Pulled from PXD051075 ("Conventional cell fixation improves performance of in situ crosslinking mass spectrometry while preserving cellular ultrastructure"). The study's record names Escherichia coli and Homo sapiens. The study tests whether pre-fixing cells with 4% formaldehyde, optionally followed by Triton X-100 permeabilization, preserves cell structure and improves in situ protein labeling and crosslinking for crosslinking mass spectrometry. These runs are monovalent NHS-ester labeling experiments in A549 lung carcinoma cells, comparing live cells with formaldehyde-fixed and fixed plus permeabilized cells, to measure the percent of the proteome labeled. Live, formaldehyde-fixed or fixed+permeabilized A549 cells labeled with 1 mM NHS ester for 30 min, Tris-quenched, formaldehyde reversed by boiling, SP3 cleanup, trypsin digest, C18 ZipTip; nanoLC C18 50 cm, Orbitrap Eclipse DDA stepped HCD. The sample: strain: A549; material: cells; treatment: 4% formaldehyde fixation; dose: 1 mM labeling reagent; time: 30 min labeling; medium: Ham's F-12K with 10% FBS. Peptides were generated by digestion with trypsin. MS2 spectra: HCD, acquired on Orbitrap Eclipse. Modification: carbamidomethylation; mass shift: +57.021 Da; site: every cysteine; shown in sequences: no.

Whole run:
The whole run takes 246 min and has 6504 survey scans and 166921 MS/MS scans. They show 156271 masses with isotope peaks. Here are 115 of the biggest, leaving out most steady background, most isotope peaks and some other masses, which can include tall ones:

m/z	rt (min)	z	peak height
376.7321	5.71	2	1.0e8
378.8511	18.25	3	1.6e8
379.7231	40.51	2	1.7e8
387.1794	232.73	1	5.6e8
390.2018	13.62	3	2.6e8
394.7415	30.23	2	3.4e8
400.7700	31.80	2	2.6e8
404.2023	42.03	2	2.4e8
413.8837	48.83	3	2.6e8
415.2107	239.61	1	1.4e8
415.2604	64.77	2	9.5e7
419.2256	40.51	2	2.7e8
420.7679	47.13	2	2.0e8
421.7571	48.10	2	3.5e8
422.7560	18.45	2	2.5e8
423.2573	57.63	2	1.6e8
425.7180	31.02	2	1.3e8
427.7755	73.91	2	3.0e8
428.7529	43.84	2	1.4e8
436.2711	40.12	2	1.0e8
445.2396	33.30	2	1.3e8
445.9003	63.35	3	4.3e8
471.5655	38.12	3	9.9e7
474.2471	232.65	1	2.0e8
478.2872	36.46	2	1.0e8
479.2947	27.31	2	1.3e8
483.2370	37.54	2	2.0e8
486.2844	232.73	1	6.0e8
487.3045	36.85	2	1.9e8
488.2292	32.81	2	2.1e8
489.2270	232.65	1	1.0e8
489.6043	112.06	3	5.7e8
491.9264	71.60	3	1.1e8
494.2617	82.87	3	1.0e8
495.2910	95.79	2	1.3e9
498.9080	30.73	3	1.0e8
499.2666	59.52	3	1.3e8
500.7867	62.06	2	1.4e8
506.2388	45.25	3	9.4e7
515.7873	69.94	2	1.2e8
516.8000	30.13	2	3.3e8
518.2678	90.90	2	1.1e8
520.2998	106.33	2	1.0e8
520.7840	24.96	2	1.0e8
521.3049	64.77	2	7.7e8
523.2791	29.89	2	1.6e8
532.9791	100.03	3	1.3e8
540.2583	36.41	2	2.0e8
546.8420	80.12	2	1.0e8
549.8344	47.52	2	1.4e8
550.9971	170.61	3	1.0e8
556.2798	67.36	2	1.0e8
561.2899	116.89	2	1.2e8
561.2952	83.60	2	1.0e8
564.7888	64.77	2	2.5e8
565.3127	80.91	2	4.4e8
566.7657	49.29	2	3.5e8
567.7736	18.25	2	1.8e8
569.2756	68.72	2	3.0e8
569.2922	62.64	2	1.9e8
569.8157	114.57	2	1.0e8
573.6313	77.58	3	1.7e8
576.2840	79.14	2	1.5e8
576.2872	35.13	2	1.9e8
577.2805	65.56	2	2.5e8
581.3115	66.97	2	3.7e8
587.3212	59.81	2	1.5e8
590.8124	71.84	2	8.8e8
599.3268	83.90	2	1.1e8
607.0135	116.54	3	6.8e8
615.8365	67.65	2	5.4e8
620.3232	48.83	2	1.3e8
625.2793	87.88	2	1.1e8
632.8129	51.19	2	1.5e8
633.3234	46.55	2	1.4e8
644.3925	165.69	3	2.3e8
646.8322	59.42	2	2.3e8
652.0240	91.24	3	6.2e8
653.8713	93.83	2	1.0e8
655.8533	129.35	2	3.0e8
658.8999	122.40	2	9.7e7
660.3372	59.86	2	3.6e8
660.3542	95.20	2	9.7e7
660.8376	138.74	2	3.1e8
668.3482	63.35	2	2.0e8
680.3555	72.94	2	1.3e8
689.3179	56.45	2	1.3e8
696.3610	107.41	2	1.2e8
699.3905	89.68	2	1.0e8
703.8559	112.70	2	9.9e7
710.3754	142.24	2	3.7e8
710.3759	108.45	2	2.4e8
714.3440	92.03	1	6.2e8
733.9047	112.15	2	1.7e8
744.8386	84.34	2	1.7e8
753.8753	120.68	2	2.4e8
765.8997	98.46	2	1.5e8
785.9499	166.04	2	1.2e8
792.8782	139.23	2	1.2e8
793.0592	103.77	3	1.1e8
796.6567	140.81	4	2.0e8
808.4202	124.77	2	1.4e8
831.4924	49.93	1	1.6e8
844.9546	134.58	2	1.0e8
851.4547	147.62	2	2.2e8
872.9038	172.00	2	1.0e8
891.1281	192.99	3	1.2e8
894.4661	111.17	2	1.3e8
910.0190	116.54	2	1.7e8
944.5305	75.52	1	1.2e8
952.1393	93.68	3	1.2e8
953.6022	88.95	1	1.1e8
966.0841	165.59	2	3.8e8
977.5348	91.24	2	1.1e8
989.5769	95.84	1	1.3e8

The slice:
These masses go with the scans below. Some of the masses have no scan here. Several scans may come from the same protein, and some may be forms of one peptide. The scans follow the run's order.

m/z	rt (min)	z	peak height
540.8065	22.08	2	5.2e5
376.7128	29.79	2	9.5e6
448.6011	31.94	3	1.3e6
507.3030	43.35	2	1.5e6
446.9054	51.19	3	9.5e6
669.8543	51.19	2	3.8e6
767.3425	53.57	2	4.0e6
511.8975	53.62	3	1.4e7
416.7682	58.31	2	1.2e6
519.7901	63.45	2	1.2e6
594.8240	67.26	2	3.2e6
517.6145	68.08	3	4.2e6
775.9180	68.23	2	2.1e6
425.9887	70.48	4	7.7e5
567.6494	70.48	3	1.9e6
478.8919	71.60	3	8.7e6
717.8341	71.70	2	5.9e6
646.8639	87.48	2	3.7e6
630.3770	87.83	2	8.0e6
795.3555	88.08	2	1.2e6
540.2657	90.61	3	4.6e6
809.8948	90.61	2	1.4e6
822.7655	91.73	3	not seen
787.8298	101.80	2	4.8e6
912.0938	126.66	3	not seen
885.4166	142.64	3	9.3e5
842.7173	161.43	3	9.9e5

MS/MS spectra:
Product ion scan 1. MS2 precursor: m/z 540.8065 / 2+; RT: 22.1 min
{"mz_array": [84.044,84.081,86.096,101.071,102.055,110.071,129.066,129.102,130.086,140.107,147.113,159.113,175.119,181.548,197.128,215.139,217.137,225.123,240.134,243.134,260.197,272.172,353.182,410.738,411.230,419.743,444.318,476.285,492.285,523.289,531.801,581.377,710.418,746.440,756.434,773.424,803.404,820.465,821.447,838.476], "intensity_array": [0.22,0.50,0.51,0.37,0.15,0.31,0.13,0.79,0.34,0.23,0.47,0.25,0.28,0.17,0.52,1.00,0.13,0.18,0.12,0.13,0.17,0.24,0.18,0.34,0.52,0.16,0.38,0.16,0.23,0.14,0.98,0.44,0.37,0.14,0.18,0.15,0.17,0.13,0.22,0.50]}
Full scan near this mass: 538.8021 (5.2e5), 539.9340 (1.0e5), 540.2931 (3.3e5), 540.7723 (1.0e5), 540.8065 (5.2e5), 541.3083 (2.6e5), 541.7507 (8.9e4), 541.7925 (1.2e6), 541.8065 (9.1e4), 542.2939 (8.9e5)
Peptide: EIQEHK[Propionyl]IK
Probability correct: 90%
From: Septin-7 (SEPTIN7, Q16181)
Annotated peaks: 84.044 immonium E-H2O | 84.081 immonium K-NH3 | 86.096 immonium L/I | 101.071 immonium Q | 102.055 a(1) | 110.071 immonium H | 129.102 y(1)-H2O | 130.086 y(1)-NH3 | 147.113 y(1) | 215.139 a(2) | 225.123 b(2)-H2O | 243.134 b(2) | 260.197 y(2) | 353.182 b(3)-H2O | 410.738 y(6)-H2O++ | 411.230 y(6)-NH3++ | 419.743 y(6)++ | 444.318 y(3) | 476.285 y(7)++ | 531.801 p-H2O++ | 581.377 y(4) | 710.418 y(5) | 803.404 b(6)-H2O | 820.465 y(6)-H2O | 821.447 y(6)-NH3 | 838.476 y(6)

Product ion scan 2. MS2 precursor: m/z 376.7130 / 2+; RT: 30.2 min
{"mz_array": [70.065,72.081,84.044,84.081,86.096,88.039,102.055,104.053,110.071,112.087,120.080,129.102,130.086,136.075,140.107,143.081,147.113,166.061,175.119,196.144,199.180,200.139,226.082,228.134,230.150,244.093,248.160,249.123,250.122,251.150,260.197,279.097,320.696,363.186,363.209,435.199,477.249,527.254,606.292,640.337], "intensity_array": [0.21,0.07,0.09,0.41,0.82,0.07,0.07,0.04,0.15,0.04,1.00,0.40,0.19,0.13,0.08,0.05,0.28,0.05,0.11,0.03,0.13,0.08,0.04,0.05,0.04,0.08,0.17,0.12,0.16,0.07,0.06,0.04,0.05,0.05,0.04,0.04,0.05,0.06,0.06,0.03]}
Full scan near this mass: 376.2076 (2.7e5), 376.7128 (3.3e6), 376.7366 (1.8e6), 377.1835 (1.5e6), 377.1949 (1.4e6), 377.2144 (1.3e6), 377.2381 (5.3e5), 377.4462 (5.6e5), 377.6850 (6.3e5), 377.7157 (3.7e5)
Peptide: not identified

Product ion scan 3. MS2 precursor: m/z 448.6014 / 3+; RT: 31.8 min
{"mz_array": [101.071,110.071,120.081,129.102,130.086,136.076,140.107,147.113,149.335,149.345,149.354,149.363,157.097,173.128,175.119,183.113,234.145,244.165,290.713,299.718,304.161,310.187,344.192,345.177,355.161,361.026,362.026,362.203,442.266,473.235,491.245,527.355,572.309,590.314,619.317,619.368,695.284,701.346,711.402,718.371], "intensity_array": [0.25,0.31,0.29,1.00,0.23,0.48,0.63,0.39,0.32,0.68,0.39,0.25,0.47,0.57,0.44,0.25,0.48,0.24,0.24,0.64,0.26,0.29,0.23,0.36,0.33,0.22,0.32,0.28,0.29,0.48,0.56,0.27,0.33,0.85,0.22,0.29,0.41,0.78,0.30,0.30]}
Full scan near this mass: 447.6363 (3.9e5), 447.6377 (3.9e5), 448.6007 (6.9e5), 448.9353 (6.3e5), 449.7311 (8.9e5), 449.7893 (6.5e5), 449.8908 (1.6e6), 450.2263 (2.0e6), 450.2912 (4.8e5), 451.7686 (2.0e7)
Peptide: IKK[Propionyl]TVQVEQSK
Probability correct: 50%
Other possibilities: IK[Propionyl]KTVQVEQSK (confidence 40%)
From: Septin-7 (SEPTIN7, Q16181)
Annotated peaks (top candidate): 101.071 immonium Q | 129.102 y(1)-H2O | 130.086 y(1)-NH3 | 147.113 y(1) | 234.145 y(2) | 344.192 y(3)-H2O | 345.177 y(3)-NH3 | 362.203 y(3) | 473.235 y(4)-H2O | 491.245 y(4) | 527.355 b(4) | 572.309 y(5)-H2O | 590.314 y(5) | 701.346 y(6)-NH3 | 718.371 y(6)

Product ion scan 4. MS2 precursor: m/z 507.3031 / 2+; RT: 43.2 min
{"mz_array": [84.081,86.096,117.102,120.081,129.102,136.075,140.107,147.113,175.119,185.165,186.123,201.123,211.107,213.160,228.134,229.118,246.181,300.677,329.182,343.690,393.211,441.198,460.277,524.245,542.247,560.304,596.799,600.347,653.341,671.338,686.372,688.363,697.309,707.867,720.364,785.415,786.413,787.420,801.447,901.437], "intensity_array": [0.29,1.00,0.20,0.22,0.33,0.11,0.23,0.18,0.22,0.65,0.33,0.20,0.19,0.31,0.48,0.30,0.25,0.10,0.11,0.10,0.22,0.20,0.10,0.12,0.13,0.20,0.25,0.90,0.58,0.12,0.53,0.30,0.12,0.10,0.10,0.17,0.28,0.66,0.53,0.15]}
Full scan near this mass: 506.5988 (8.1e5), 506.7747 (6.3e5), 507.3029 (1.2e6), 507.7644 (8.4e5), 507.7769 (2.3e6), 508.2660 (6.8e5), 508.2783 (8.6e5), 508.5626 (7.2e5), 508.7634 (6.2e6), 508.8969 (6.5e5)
Peptide: LVIQDK[Propionyl]NK
Probability correct: 85%
From: Large ribosomal subunit protein uL18 (RPL5, P46777)
Annotated peaks: 84.081 immonium K-NH3 | 86.096 immonium L/I | 129.102 y(1)-H2O | 147.113 y(1) | 185.165 a(2) | 213.160 b(2) | 560.304 y(4) | 671.338 y(5)-NH3 | 688.363 y(5) | 801.447 y(6)

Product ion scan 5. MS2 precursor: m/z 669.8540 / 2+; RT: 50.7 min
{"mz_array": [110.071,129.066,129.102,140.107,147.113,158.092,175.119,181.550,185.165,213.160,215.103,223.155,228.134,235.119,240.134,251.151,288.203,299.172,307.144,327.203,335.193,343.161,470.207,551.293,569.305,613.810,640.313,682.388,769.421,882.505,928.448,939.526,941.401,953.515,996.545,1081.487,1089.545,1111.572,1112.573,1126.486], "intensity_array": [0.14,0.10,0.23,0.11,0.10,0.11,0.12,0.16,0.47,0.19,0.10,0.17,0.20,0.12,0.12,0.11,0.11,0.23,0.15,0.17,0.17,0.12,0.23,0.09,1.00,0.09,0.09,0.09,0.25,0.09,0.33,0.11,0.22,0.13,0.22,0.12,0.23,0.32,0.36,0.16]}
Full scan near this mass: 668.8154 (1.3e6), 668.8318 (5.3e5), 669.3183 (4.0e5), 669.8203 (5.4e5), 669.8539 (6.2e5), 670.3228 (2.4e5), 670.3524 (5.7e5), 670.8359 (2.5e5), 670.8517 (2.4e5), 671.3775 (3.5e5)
Peptide: GAVDGGLSIPHSTK
Probability correct: 99%
From: Large ribosomal subunit protein uL18 (RPL5, P46777)
Annotated peaks: 110.071 immonium H | 129.066 b(2) | 129.102 y(1)-H2O | 147.113 y(1) | 228.134 b(3) | 335.193 y(3) | 343.161 b(4) | 551.293 y(5)-H2O | 569.305 y(5) | 682.388 y(6) | 769.421 y(7) | 882.505 y(8) | 939.526 y(9) | 996.545 y(10) | 1111.572 y(11) | 1112.573 y(11) isotope

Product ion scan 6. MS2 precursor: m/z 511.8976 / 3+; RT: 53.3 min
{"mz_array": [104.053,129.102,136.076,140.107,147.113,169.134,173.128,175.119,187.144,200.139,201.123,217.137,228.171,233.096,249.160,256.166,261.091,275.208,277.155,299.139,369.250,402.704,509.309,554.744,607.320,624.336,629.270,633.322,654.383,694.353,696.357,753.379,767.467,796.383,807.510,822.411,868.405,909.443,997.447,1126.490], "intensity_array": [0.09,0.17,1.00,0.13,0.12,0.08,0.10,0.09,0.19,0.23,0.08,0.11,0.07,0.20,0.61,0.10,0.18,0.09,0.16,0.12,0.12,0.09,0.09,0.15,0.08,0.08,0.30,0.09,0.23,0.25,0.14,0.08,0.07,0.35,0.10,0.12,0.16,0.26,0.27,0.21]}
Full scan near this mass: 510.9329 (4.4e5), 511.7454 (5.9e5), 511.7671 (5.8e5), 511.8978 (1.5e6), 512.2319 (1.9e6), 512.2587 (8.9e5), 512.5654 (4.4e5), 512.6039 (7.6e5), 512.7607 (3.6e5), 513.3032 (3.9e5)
Peptide: YLMEEDEDAYKK
Probability correct: 99%
From: Large ribosomal subunit protein uL18 (RPL5, P46777)
Annotated peaks: 104.053 immonium M | 129.102 y(1)-H2O | 136.076 immonium Y | 147.113 y(1) | 233.096 internal ME-CO | 249.160 a(2) | 261.091 internal ME | 275.208 y(2) | 277.155 b(2) | 509.309 y(4) | 554.744 y(9)-H2O++ | 624.336 y(5) | 629.270 y(10)++ | 753.379 y(6) | 868.405 y(7) | 997.447 y(8) | 1126.490 y(9)
Probably co-isolated: ISQSGDFLR, charge 2, m/z 511.77; its peaks: 175.119 y(1) | 201.123 b(2) | 607.320 y(5) | 694.353 y(6) | 822.411 y(7) | 909.443 y(8)

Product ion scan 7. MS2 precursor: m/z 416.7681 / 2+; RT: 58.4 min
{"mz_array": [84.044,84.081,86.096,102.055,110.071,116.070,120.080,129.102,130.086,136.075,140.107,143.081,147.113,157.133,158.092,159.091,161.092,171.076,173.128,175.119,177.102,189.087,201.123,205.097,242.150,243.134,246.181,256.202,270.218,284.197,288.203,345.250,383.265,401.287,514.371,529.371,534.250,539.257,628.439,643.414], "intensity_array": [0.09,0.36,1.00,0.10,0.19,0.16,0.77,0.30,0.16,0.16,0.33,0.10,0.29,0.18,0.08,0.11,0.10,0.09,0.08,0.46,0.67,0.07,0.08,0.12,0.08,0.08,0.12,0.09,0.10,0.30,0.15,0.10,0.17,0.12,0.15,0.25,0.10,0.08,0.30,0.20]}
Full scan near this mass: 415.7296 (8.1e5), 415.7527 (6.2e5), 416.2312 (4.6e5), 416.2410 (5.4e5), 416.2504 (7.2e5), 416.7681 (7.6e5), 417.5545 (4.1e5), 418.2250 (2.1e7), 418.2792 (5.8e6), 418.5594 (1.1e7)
Peptide: GFVK[Propionyl]VVK
Probability correct: 90%
From: Large ribosomal subunit protein uL18 (RPL5, P46777)
Annotated peaks: 84.081 immonium K-NH3 | 120.080 immonium F | 129.102 y(1)-H2O | 130.086 y(1)-NH3 | 147.113 y(1) | 177.102 a(2) | 205.097 b(2) | 246.181 y(2) | 345.250 y(3) | 383.265 internal VK[Propionyl]V | 529.371 y(4) | 628.439 y(5)

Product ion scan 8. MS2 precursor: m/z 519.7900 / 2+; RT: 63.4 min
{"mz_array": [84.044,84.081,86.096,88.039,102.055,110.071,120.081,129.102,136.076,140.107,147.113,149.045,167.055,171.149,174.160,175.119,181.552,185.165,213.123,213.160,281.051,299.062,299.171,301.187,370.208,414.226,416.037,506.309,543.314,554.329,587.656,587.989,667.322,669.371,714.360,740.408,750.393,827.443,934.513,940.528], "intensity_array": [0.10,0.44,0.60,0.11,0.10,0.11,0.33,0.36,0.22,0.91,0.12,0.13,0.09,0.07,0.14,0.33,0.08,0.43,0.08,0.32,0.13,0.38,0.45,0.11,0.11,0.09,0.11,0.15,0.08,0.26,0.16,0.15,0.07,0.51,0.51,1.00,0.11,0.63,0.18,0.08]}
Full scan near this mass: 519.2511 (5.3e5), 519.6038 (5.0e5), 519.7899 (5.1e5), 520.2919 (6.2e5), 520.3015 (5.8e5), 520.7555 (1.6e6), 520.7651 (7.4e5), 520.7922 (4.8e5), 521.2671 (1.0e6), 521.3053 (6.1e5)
Peptide: NK[Propionyl]AYFK[Propionyl]R
Probability correct: 90%
From: Large ribosomal subunit protein uL18 (RPL5, P46777)
Annotated peaks: 120.081 immonium F | 136.076 immonium Y | 175.119 y(1) | 299.171 b(2) | 370.208 b(3) | 506.309 y(3) | 669.371 y(4) | 740.408 y(5)

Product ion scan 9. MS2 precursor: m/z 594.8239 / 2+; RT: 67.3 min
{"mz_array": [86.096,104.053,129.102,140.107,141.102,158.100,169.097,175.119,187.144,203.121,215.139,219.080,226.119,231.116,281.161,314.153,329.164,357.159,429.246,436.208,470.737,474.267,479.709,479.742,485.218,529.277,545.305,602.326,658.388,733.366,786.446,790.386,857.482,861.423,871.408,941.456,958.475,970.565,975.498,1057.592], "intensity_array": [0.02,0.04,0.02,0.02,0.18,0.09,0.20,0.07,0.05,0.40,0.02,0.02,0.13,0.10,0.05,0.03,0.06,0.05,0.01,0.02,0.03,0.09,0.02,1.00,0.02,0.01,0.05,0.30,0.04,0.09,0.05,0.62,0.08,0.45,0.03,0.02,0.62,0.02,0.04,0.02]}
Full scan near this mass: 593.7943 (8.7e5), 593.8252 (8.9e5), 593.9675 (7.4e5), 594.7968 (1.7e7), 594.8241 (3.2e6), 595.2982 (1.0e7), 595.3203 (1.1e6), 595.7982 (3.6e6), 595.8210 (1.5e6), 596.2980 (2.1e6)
Peptide: MSLAQK[Propionyl]K[Propionyl]DR
Probability correct: 40%
From: Large ribosomal subunit protein uL18 (RPL5, P46777), if the peptide is right
Annotated peaks: 86.096 immonium L/I | 104.053 immonium M | 175.119 y(1) | 219.080 b(2) | 314.153 b(3)-H2O | 429.246 y(6)++ | 474.267 y(3) | 658.388 y(4) | 786.446 y(5) | 857.482 y(6) | 970.565 y(7) | 1057.592 y(8)

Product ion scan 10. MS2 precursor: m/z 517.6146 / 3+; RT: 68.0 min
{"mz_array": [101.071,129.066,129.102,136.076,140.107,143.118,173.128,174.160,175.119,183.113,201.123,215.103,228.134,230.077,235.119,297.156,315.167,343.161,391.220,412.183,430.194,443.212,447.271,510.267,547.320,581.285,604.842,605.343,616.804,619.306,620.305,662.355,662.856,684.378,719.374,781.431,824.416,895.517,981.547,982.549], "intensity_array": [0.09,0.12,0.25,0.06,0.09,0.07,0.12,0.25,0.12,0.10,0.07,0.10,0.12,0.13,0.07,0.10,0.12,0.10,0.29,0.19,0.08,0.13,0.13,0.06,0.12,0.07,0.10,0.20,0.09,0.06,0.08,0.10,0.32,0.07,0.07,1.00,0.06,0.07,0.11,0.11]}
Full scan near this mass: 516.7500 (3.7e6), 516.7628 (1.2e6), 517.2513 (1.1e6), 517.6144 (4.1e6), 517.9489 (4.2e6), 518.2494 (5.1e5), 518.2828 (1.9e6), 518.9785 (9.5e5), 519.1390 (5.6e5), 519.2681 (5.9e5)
Compared with scan 5, the neutral mass is about 212.13 Da heavier. Recurring here: that scan's b(2), b(3) and b(4). Moved by the same mass: that scan's y(3) to 547.320 (y(4) here), y(5) to 781.431 (y(6) here), y(7) to 981.547 (y(8) here).
Peptide: GAVDGGLSIPHSTK[Propionyl]R
Probability correct: 85%
From: Large ribosomal subunit protein uL18 (RPL5, P46777)
Annotated peaks: 101.071 a(2) | 129.066 b(2) | 173.128 internal LS-CO | 175.119 y(1) | 183.113 internal LS-H2O | 201.123 internal LS | 215.103 internal VD | 228.134 b(3) | 230.077 internal DGG | 235.119 internal PH | 315.167 a(4) | 343.161 b(4) | 391.220 y(6)++ | 510.267 internal HSTK[Propionyl] | 547.320 y(4) | 604.842 y(11)++ | 662.355 y(12)++ | 684.378 y(5) | 781.431 y(6) | 981.547 y(8) | 982.549 y(8) isotope

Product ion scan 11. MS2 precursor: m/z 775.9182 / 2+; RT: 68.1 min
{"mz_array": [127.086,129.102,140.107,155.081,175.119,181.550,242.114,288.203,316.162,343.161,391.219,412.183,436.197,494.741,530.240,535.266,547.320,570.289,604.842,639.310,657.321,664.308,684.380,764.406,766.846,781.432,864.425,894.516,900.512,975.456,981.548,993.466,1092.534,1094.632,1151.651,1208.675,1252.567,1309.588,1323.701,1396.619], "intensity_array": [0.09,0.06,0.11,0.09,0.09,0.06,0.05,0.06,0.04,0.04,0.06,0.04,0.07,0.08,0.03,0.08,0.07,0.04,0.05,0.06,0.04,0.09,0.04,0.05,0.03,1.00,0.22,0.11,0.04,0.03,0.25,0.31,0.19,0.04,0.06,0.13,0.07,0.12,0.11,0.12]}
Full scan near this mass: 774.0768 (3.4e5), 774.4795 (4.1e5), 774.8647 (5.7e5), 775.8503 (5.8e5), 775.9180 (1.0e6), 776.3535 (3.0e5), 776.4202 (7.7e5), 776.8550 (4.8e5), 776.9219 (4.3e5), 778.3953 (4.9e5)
The same neutral mass as scan 10, at another charge and at about the same time. Shared peaks include scan 10's b(4), y(1), y(4), y(5), y(6), y(8) and y(11)++.
Peptide: GAVDGGLSIPHSTK[Propionyl]R
Probability correct: 90%
From: Large ribosomal subunit protein uL18 (RPL5, P46777)
Annotated peaks: 175.119 y(1) | 343.161 b(4) | 547.320 y(4) | 570.289 b(7) | 604.842 y(11)++ | 639.310 b(8)-H2O | 657.321 b(8) | 684.380 y(5) | 764.406 y(6)-NH3 | 781.432 y(6) | 894.516 y(7) | 981.548 y(8) | 1094.632 y(9) | 1151.651 y(10) | 1208.675 y(11) | 1323.701 y(12)

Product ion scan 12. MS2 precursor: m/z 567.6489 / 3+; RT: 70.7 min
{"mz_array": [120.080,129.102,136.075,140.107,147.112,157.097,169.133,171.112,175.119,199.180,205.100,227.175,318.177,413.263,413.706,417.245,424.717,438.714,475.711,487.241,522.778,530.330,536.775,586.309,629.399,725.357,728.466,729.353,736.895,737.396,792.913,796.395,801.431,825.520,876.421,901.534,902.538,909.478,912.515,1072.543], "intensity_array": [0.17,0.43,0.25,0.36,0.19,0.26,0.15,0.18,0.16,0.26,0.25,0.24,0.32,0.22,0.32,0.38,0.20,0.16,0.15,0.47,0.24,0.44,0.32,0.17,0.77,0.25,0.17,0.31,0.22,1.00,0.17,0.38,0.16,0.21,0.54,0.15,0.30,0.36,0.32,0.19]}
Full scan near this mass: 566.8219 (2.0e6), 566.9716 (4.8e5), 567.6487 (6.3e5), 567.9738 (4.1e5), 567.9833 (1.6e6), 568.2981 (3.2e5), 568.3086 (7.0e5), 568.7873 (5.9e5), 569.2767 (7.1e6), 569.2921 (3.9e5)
Peptide: VKDRDDFPVVLVGNK
Probability correct: 99%
From: Ras-related protein R-Ras (RRAS, P10301)
Annotated peaks: 120.080 immonium F | 129.102 y(1)-H2O | 147.112 y(1) | 157.097 internal VG | 318.177 y(3) | 413.263 y(8)++ | 417.245 y(4) | 438.714 b(7)++ | 487.241 b(8)++ | 530.330 y(5) | 536.775 b(9)++ | 586.309 b(10)++ | 629.399 y(6) | 728.466 y(7) | 729.353 b(6) | 737.396 y(13)++ | 801.431 y(14)++ | 825.520 y(8) | 876.421 b(7) | 1072.543 b(9)

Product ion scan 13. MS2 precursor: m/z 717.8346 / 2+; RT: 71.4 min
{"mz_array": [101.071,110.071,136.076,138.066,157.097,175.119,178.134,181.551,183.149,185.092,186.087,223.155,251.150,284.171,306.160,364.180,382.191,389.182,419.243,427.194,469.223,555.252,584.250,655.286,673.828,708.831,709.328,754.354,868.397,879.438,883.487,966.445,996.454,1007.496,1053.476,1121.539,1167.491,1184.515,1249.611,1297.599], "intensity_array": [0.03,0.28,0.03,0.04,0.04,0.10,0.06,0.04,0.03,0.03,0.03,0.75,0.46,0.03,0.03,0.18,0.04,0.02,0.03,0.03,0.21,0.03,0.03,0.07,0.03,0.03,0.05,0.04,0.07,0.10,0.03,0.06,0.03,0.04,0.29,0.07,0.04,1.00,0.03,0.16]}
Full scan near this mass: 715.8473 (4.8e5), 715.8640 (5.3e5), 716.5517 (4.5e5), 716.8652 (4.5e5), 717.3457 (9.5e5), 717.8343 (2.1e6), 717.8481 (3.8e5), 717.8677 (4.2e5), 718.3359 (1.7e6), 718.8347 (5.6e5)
Peptide: HIMGQNVADYMR
Probability correct: 99%
From: Large ribosomal subunit protein uL18 (RPL5, P46777)
Annotated peaks: 101.071 immonium Q | 110.071 immonium H | 136.076 immonium Y | 175.119 y(1) | 186.087 internal GQ | 223.155 a(2) | 251.150 b(2) | 306.160 y(2) | 364.180 b(3)-H2O | 382.191 b(3) | 469.223 y(3) | 584.250 y(4) | 655.286 y(5) | 708.831 p-H2O++ | 709.328 p-H2O++ isotope | 754.354 y(6) | 868.397 y(7) | 966.445 b(9) | 996.454 y(8) | 1053.476 y(9) | 1167.491 y(10)-NH3 | 1184.515 y(10) | 1297.599 y(11)
Probably co-isolated: SPQNQYPAELMR, charge 2, m/z 717.35; its peaks: 185.092 b(2) | 419.243 y(3) | 427.194 b(4) | 555.252 b(5) | 879.438 y(7) | 1007.496 y(8) | 1121.539 y(9)

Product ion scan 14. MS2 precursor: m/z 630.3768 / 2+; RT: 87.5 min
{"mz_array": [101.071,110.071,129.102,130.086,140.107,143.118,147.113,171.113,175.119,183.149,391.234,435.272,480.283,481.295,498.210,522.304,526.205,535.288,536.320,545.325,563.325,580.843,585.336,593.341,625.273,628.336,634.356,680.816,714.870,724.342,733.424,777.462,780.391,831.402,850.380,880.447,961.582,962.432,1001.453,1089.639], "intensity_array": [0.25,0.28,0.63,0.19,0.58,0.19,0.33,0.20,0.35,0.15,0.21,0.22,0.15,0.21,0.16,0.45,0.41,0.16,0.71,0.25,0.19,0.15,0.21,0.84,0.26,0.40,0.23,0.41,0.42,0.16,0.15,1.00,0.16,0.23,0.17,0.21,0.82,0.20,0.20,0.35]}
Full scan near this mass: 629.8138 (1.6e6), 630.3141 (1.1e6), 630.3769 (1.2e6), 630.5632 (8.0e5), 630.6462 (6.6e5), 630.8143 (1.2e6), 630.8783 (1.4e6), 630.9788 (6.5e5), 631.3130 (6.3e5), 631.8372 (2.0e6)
Peptide: VAQK[Propionyl]K[Propionyl]ASFLR
Probability correct: 90%
From: Large ribosomal subunit protein uL18 (RPL5, P46777)
Annotated peaks: 101.071 immonium Q | 143.118 a(2) | 171.113 b(2) | 175.119 y(1) | 435.272 y(3) | 481.295 y(7)++ | 522.304 y(4) | 536.320 y(8)-H2O++ | 545.325 y(8)++ | 580.843 y(9)++ | 593.341 y(5) | 777.462 y(6) | 961.582 y(7) | 1089.639 y(8)

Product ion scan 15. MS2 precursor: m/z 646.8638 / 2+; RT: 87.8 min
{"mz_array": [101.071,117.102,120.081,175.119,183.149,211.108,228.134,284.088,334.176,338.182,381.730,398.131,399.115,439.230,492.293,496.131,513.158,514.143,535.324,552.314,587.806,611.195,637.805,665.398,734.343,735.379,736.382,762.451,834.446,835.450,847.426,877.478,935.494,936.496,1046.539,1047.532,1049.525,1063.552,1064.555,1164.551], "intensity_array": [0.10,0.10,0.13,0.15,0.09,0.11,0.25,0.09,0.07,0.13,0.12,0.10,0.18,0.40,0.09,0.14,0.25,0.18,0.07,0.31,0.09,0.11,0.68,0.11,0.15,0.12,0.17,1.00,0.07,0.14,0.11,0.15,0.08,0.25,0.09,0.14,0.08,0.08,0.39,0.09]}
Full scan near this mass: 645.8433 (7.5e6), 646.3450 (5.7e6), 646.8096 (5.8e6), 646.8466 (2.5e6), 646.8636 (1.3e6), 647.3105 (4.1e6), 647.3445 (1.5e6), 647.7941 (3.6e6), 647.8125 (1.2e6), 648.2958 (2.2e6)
Peptide: TTTGNK[Propionyl]VFGALK
Probability correct: 30%
Other possibilities: TTTGNKVFGALK[Propionyl] (confidence 10%)
From: Large ribosomal subunit protein uL18 (RPL5, P46777), if the peptide is right
Annotated peaks (top candidate): 120.081 immonium F | 535.324 y(5)

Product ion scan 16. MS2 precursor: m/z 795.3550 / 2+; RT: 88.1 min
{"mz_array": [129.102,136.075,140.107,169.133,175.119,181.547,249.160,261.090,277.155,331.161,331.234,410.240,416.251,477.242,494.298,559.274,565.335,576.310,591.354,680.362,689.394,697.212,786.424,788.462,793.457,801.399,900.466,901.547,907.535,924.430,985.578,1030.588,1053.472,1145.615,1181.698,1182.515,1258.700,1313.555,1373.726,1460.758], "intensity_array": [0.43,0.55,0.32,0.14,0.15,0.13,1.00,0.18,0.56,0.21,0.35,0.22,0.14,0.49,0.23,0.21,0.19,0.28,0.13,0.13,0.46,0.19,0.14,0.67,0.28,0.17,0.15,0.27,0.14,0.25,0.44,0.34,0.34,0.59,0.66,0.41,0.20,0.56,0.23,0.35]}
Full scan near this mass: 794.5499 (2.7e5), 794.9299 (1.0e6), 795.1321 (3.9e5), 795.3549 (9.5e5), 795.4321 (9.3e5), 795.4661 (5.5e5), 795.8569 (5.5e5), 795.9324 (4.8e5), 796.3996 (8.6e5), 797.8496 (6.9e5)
Relative to scan 6, the neutral mass is about 56.02 Da heavier. Recurring here: that scan's b(2). Shifted by that mass: that scan's y(2) to 331.234, y(4) to 565.335, y(5) to 680.362, y(7) to 924.430, y(8) to 1053.472.
Peptide: YLMEEDEDAYK[Propionyl]K
Probability correct: 90%
From: Large ribosomal subunit protein uL18 (RPL5, P46777)
Annotated peaks: 129.102 y(1)-H2O | 136.075 immonium Y | 249.160 a(2) | 277.155 b(2) | 331.234 y(2) | 494.298 y(3) | 565.335 y(4) | 680.362 y(5) | 924.430 y(7) | 1053.472 y(8) | 1182.515 y(9) | 1313.555 y(10)

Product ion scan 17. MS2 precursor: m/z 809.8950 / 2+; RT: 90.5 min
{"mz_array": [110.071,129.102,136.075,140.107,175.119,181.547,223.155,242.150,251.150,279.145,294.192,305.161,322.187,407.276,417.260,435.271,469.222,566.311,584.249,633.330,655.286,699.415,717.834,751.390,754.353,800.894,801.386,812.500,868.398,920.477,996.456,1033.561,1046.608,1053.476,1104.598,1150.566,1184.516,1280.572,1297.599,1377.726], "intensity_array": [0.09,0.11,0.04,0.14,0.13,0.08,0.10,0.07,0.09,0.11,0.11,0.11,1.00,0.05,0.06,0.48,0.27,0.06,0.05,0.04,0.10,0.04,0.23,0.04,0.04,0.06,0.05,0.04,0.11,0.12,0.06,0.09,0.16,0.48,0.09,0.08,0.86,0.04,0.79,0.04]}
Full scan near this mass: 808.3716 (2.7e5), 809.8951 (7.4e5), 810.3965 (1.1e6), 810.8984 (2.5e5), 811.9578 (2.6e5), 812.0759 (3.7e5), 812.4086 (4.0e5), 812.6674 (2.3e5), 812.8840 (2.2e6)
Relative to scan 13, the neutral mass is about 184.12 Da heavier. Shared peaks include that scan's y(4), y(5), y(6), y(7), y(8), y(9), y(10) and y(11). Shifted by that mass: that scan's b(2) to 435.271 (b(3) here), b(3) to 566.311 (b(4) here), b(9) to 1150.566 (b(10) here).
Peptide: K[Propionyl]HIMGQNVADYMR
Probability correct: 90%
From: Large ribosomal subunit protein uL18 (RPL5, P46777)
Annotated peaks: 110.071 immonium H | 136.075 immonium Y | 175.119 y(1) | 223.155 internal HI-CO | 251.150 internal HI | 294.192 a(2) | 305.161 b(2)-NH3 | 322.187 b(2) | 407.276 a(3) | 417.260 b(3)-H2O | 435.271 b(3) | 469.222 y(3) | 566.311 b(4) | 584.249 y(4) | 655.286 y(5) | 717.834 y(12)++ | 751.390 b(6) | 754.353 y(6) | 800.894 p-H2O++ | 801.386 p-NH3++ | 868.398 y(7) | 996.456 y(8) | 1053.476 y(9) | 1150.566 b(10) | 1184.516 y(10) | 1280.572 y(11)-NH3 | 1297.599 y(11)

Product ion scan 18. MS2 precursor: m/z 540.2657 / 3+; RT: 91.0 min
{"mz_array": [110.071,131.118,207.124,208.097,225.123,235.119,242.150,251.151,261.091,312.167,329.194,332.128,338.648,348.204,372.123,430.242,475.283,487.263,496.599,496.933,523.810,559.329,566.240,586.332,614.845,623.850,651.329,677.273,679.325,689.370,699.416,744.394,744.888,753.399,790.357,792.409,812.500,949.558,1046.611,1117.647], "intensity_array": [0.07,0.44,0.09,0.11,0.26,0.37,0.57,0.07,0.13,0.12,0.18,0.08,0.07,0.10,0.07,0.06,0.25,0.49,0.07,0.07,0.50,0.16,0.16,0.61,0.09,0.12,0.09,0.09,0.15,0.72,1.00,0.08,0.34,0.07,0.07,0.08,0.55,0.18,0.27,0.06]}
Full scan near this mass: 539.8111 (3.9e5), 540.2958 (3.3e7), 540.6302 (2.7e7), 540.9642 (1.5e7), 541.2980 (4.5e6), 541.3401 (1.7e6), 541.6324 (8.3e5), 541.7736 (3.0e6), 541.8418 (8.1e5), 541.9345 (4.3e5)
Peptide: none found

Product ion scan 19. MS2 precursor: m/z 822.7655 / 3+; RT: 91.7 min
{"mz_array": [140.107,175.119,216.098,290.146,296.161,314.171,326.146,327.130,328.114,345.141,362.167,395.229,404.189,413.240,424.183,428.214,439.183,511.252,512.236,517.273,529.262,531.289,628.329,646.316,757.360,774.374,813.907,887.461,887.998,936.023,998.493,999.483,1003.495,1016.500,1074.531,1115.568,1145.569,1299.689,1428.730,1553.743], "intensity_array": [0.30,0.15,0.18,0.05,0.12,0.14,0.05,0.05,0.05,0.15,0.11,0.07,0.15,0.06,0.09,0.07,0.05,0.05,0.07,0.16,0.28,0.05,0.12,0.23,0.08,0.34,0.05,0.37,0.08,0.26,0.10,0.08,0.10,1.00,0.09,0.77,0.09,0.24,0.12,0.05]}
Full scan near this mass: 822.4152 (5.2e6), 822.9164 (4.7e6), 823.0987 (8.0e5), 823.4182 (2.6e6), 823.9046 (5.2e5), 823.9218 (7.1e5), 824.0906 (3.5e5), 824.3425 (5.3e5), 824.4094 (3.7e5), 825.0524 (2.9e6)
Peptide: GGGPGPGDPPPSETHK[Propionyl]LVVVGGGGVGK picked at isotope +1
Probability correct: 35%
From: Ras-related protein R-Ras (RRAS, P10301), if the peptide is right
Annotated peaks: 326.146 b(5) | 327.130 internal GPGD | 424.183 internal PGPGD | 512.236 internal PPSET | 531.289 y(7) | 936.023 y(19)++ | 1016.500 b(22)-NH3++

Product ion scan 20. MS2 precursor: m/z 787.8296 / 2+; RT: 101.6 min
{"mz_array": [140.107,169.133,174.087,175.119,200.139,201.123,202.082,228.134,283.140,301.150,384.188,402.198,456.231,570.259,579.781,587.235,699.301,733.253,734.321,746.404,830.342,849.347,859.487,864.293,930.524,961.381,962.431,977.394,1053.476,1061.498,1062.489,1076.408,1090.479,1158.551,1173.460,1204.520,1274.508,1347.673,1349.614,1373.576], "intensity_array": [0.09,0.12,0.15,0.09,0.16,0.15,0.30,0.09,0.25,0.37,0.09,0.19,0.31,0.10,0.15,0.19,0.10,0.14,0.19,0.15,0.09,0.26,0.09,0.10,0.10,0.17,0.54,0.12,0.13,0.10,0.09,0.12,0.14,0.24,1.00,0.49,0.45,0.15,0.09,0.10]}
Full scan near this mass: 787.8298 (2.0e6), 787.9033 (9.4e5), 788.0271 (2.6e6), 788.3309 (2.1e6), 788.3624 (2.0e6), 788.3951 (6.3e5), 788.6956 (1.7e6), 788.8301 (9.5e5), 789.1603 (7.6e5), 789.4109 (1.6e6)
Peptide: NSVTPDMMEEMYK
Probability correct: 99%
From: Large ribosomal subunit protein uL18 (RPL5, P46777)
Annotated peaks: 174.087 a(2) | 201.123 internal VT | 202.082 b(2) | 283.140 b(3)-H2O | 301.150 b(3) | 384.188 b(4)-H2O | 402.198 b(4) | 570.259 y(4) | 587.235 y(9)++ | 699.301 y(5) | 733.253 internal PDMMEE | 830.342 y(6) | 961.381 y(7) | 1076.408 y(8) | 1173.460 y(9) | 1274.508 y(10) | 1373.576 y(11)
Probably co-isolated: DSFDDRGPSLNPVLDYDHGSR, charge 3, m/z 788.03; its peaks: 175.119 y(1) | 456.231 y(4) | 734.321 y(6) | 849.347 y(7) | 962.431 y(8) | 977.394 b(9) | 1061.498 y(9) | 1090.479 b(10) | 1158.551 y(10) | 1204.520 b(11)

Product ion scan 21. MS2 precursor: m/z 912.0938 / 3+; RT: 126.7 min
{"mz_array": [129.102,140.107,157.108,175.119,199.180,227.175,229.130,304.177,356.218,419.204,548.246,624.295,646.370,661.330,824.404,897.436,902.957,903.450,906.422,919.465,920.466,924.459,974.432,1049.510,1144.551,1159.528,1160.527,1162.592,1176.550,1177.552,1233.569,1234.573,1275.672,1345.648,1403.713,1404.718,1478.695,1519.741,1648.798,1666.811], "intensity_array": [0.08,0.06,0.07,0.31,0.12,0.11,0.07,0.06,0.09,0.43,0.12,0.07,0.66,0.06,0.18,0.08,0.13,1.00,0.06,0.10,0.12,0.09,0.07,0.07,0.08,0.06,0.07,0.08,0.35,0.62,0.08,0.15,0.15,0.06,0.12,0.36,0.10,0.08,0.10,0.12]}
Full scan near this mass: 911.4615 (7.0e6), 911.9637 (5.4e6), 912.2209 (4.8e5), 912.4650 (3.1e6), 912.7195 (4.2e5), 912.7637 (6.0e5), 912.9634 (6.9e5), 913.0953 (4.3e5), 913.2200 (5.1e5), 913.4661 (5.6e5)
Peptide: GRQYPWGVAEVEN[Deamidated]GEHCDFTILR
Probability correct: 55%
From: Septin-7 (SEPTIN7, Q16181), if the peptide is right
Annotated peaks: 157.108 y(1)-H2O | 175.119 y(1) | 624.295 y(10)++ | 906.422 p-NH3+++ | 924.459 y(7) | 1144.551 b(10)

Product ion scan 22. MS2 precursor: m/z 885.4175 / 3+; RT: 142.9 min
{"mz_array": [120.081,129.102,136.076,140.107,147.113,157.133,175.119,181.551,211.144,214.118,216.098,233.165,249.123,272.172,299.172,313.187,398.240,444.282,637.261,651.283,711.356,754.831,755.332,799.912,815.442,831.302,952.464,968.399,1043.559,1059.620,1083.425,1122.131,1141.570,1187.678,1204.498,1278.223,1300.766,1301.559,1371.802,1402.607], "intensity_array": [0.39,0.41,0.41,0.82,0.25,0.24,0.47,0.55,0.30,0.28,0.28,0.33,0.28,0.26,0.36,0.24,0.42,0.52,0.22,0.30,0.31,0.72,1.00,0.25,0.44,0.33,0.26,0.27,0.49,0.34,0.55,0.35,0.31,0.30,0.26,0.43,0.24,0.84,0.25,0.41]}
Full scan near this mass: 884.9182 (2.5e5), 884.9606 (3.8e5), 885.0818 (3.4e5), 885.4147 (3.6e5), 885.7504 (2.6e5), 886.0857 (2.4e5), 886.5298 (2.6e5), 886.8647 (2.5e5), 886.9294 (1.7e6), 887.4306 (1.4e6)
Peptide: QFSQYIK[Propionyl]NSVTPDMMEEMYKK picked at isotope +1
Probability correct: 40%
From: Large ribosomal subunit protein uL18 (RPL5, P46777), if the peptide is right
Annotated peaks: 120.081 immonium F | 129.102 y(1)-H2O | 136.076 immonium Y | 147.113 y(1) | 637.261 b(5)-NH3 | 651.283 y(10)++ | 1204.498 y(9) | 1301.559 y(10) | 1402.607 y(11)

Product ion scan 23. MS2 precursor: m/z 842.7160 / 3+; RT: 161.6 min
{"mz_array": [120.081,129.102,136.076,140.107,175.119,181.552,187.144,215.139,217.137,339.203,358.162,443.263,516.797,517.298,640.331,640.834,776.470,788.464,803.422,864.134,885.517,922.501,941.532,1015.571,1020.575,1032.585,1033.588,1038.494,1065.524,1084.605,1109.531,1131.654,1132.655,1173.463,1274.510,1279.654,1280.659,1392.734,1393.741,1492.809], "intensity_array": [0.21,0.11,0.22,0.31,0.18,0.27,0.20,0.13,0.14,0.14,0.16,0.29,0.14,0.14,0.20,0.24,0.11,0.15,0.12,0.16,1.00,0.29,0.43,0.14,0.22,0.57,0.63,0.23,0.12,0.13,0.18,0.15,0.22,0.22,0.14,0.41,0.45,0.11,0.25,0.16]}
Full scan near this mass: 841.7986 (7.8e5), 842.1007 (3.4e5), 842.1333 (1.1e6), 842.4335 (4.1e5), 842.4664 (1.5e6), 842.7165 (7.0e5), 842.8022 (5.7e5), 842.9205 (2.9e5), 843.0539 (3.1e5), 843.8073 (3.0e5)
Peptide: QFSQYIK[Propionyl]NSVTPDMMEEMYK picked at isotope +1
Probability correct: 35%
From: Large ribosomal subunit protein uL18 (RPL5, P46777), if the peptide is right
Annotated peaks: 120.081 immonium F | 129.102 y(1)-H2O | 136.076 immonium Y | 1065.524 b(8) | 1173.463 y(9) | 1274.510 y(10)

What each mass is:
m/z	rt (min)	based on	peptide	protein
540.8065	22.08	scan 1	EIQEHK[Propionyl]IK	SEPTIN7
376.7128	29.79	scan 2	not assigned	-
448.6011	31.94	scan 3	IKK[Propionyl]TVQVEQSK (site uncertain)	SEPTIN7
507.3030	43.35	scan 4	LVIQDK[Propionyl]NK	RPL5
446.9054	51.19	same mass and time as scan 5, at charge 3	GAVDGGLSIPHSTK	RPL5
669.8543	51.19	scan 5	GAVDGGLSIPHSTK	RPL5
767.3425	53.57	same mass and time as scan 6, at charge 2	YLMEEDEDAYKK	RPL5
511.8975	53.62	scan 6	YLMEEDEDAYKK	RPL5
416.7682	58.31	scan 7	GFVK[Propionyl]VVK	RPL5
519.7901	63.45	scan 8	NK[Propionyl]AYFK[Propionyl]R	RPL5
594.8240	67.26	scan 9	MSLAQK[Propionyl]K[Propionyl]DR (only a guess)	RPL5, if the peptide is right
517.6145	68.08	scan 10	GAVDGGLSIPHSTK[Propionyl]R	RPL5
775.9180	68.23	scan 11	GAVDGGLSIPHSTK[Propionyl]R	RPL5
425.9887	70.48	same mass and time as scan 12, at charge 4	VKDRDDFPVVLVGNK	RRAS
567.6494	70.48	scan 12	VKDRDDFPVVLVGNK	RRAS
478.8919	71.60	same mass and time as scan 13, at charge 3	HIMGQNVADYMR	RPL5
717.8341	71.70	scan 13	HIMGQNVADYMR	RPL5
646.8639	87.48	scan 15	TTTGNK[Propionyl]VFGALK (only a guess)	RPL5, if the peptide is right
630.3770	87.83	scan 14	VAQK[Propionyl]K[Propionyl]ASFLR	RPL5
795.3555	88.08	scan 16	YLMEEDEDAYK[Propionyl]K	RPL5
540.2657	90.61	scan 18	not assigned	-
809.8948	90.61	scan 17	K[Propionyl]HIMGQNVADYMR	RPL5
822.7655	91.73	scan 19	GGGPGPGDPPPSETHK[Propionyl]LVVVGGGGVGK picked at isotope +1 (only a guess)	RRAS, if the peptide is right
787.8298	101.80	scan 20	NSVTPDMMEEMYK	RPL5
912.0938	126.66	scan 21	GRQYPWGVAEVEN[Deamidated]GEHCDFTILR (uncertain)	SEPTIN7, if the peptide is right
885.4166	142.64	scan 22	QFSQYIK[Propionyl]NSVTPDMMEEMYKK picked at isotope +1 (only a guess)	RPL5, if the peptide is right
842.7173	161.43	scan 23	QFSQYIK[Propionyl]NSVTPDMMEEMYK picked at isotope +1 (only a guess)	RPL5, if the peptide is right

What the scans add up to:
- Scans 1 and 3: 2 peptides of Septin-7 (SEPTIN7, Q16181). These scans cover residues 87-97 and 214-221 of its 437 residues. Scan 21 may belong here too.
- Scans 4, 5, 6, 7, 8, 10, 11, 13, 14, 16, 17 and 20: 10 peptides of Large ribosomal subunit protein uL18 (RPL5, P46777). These scans cover residues 2-15, 36-43, 165-179, 197-221, 229-241 and 280-289 of its 297 residues. Scans 9, 15, 22 and 23 may belong here too.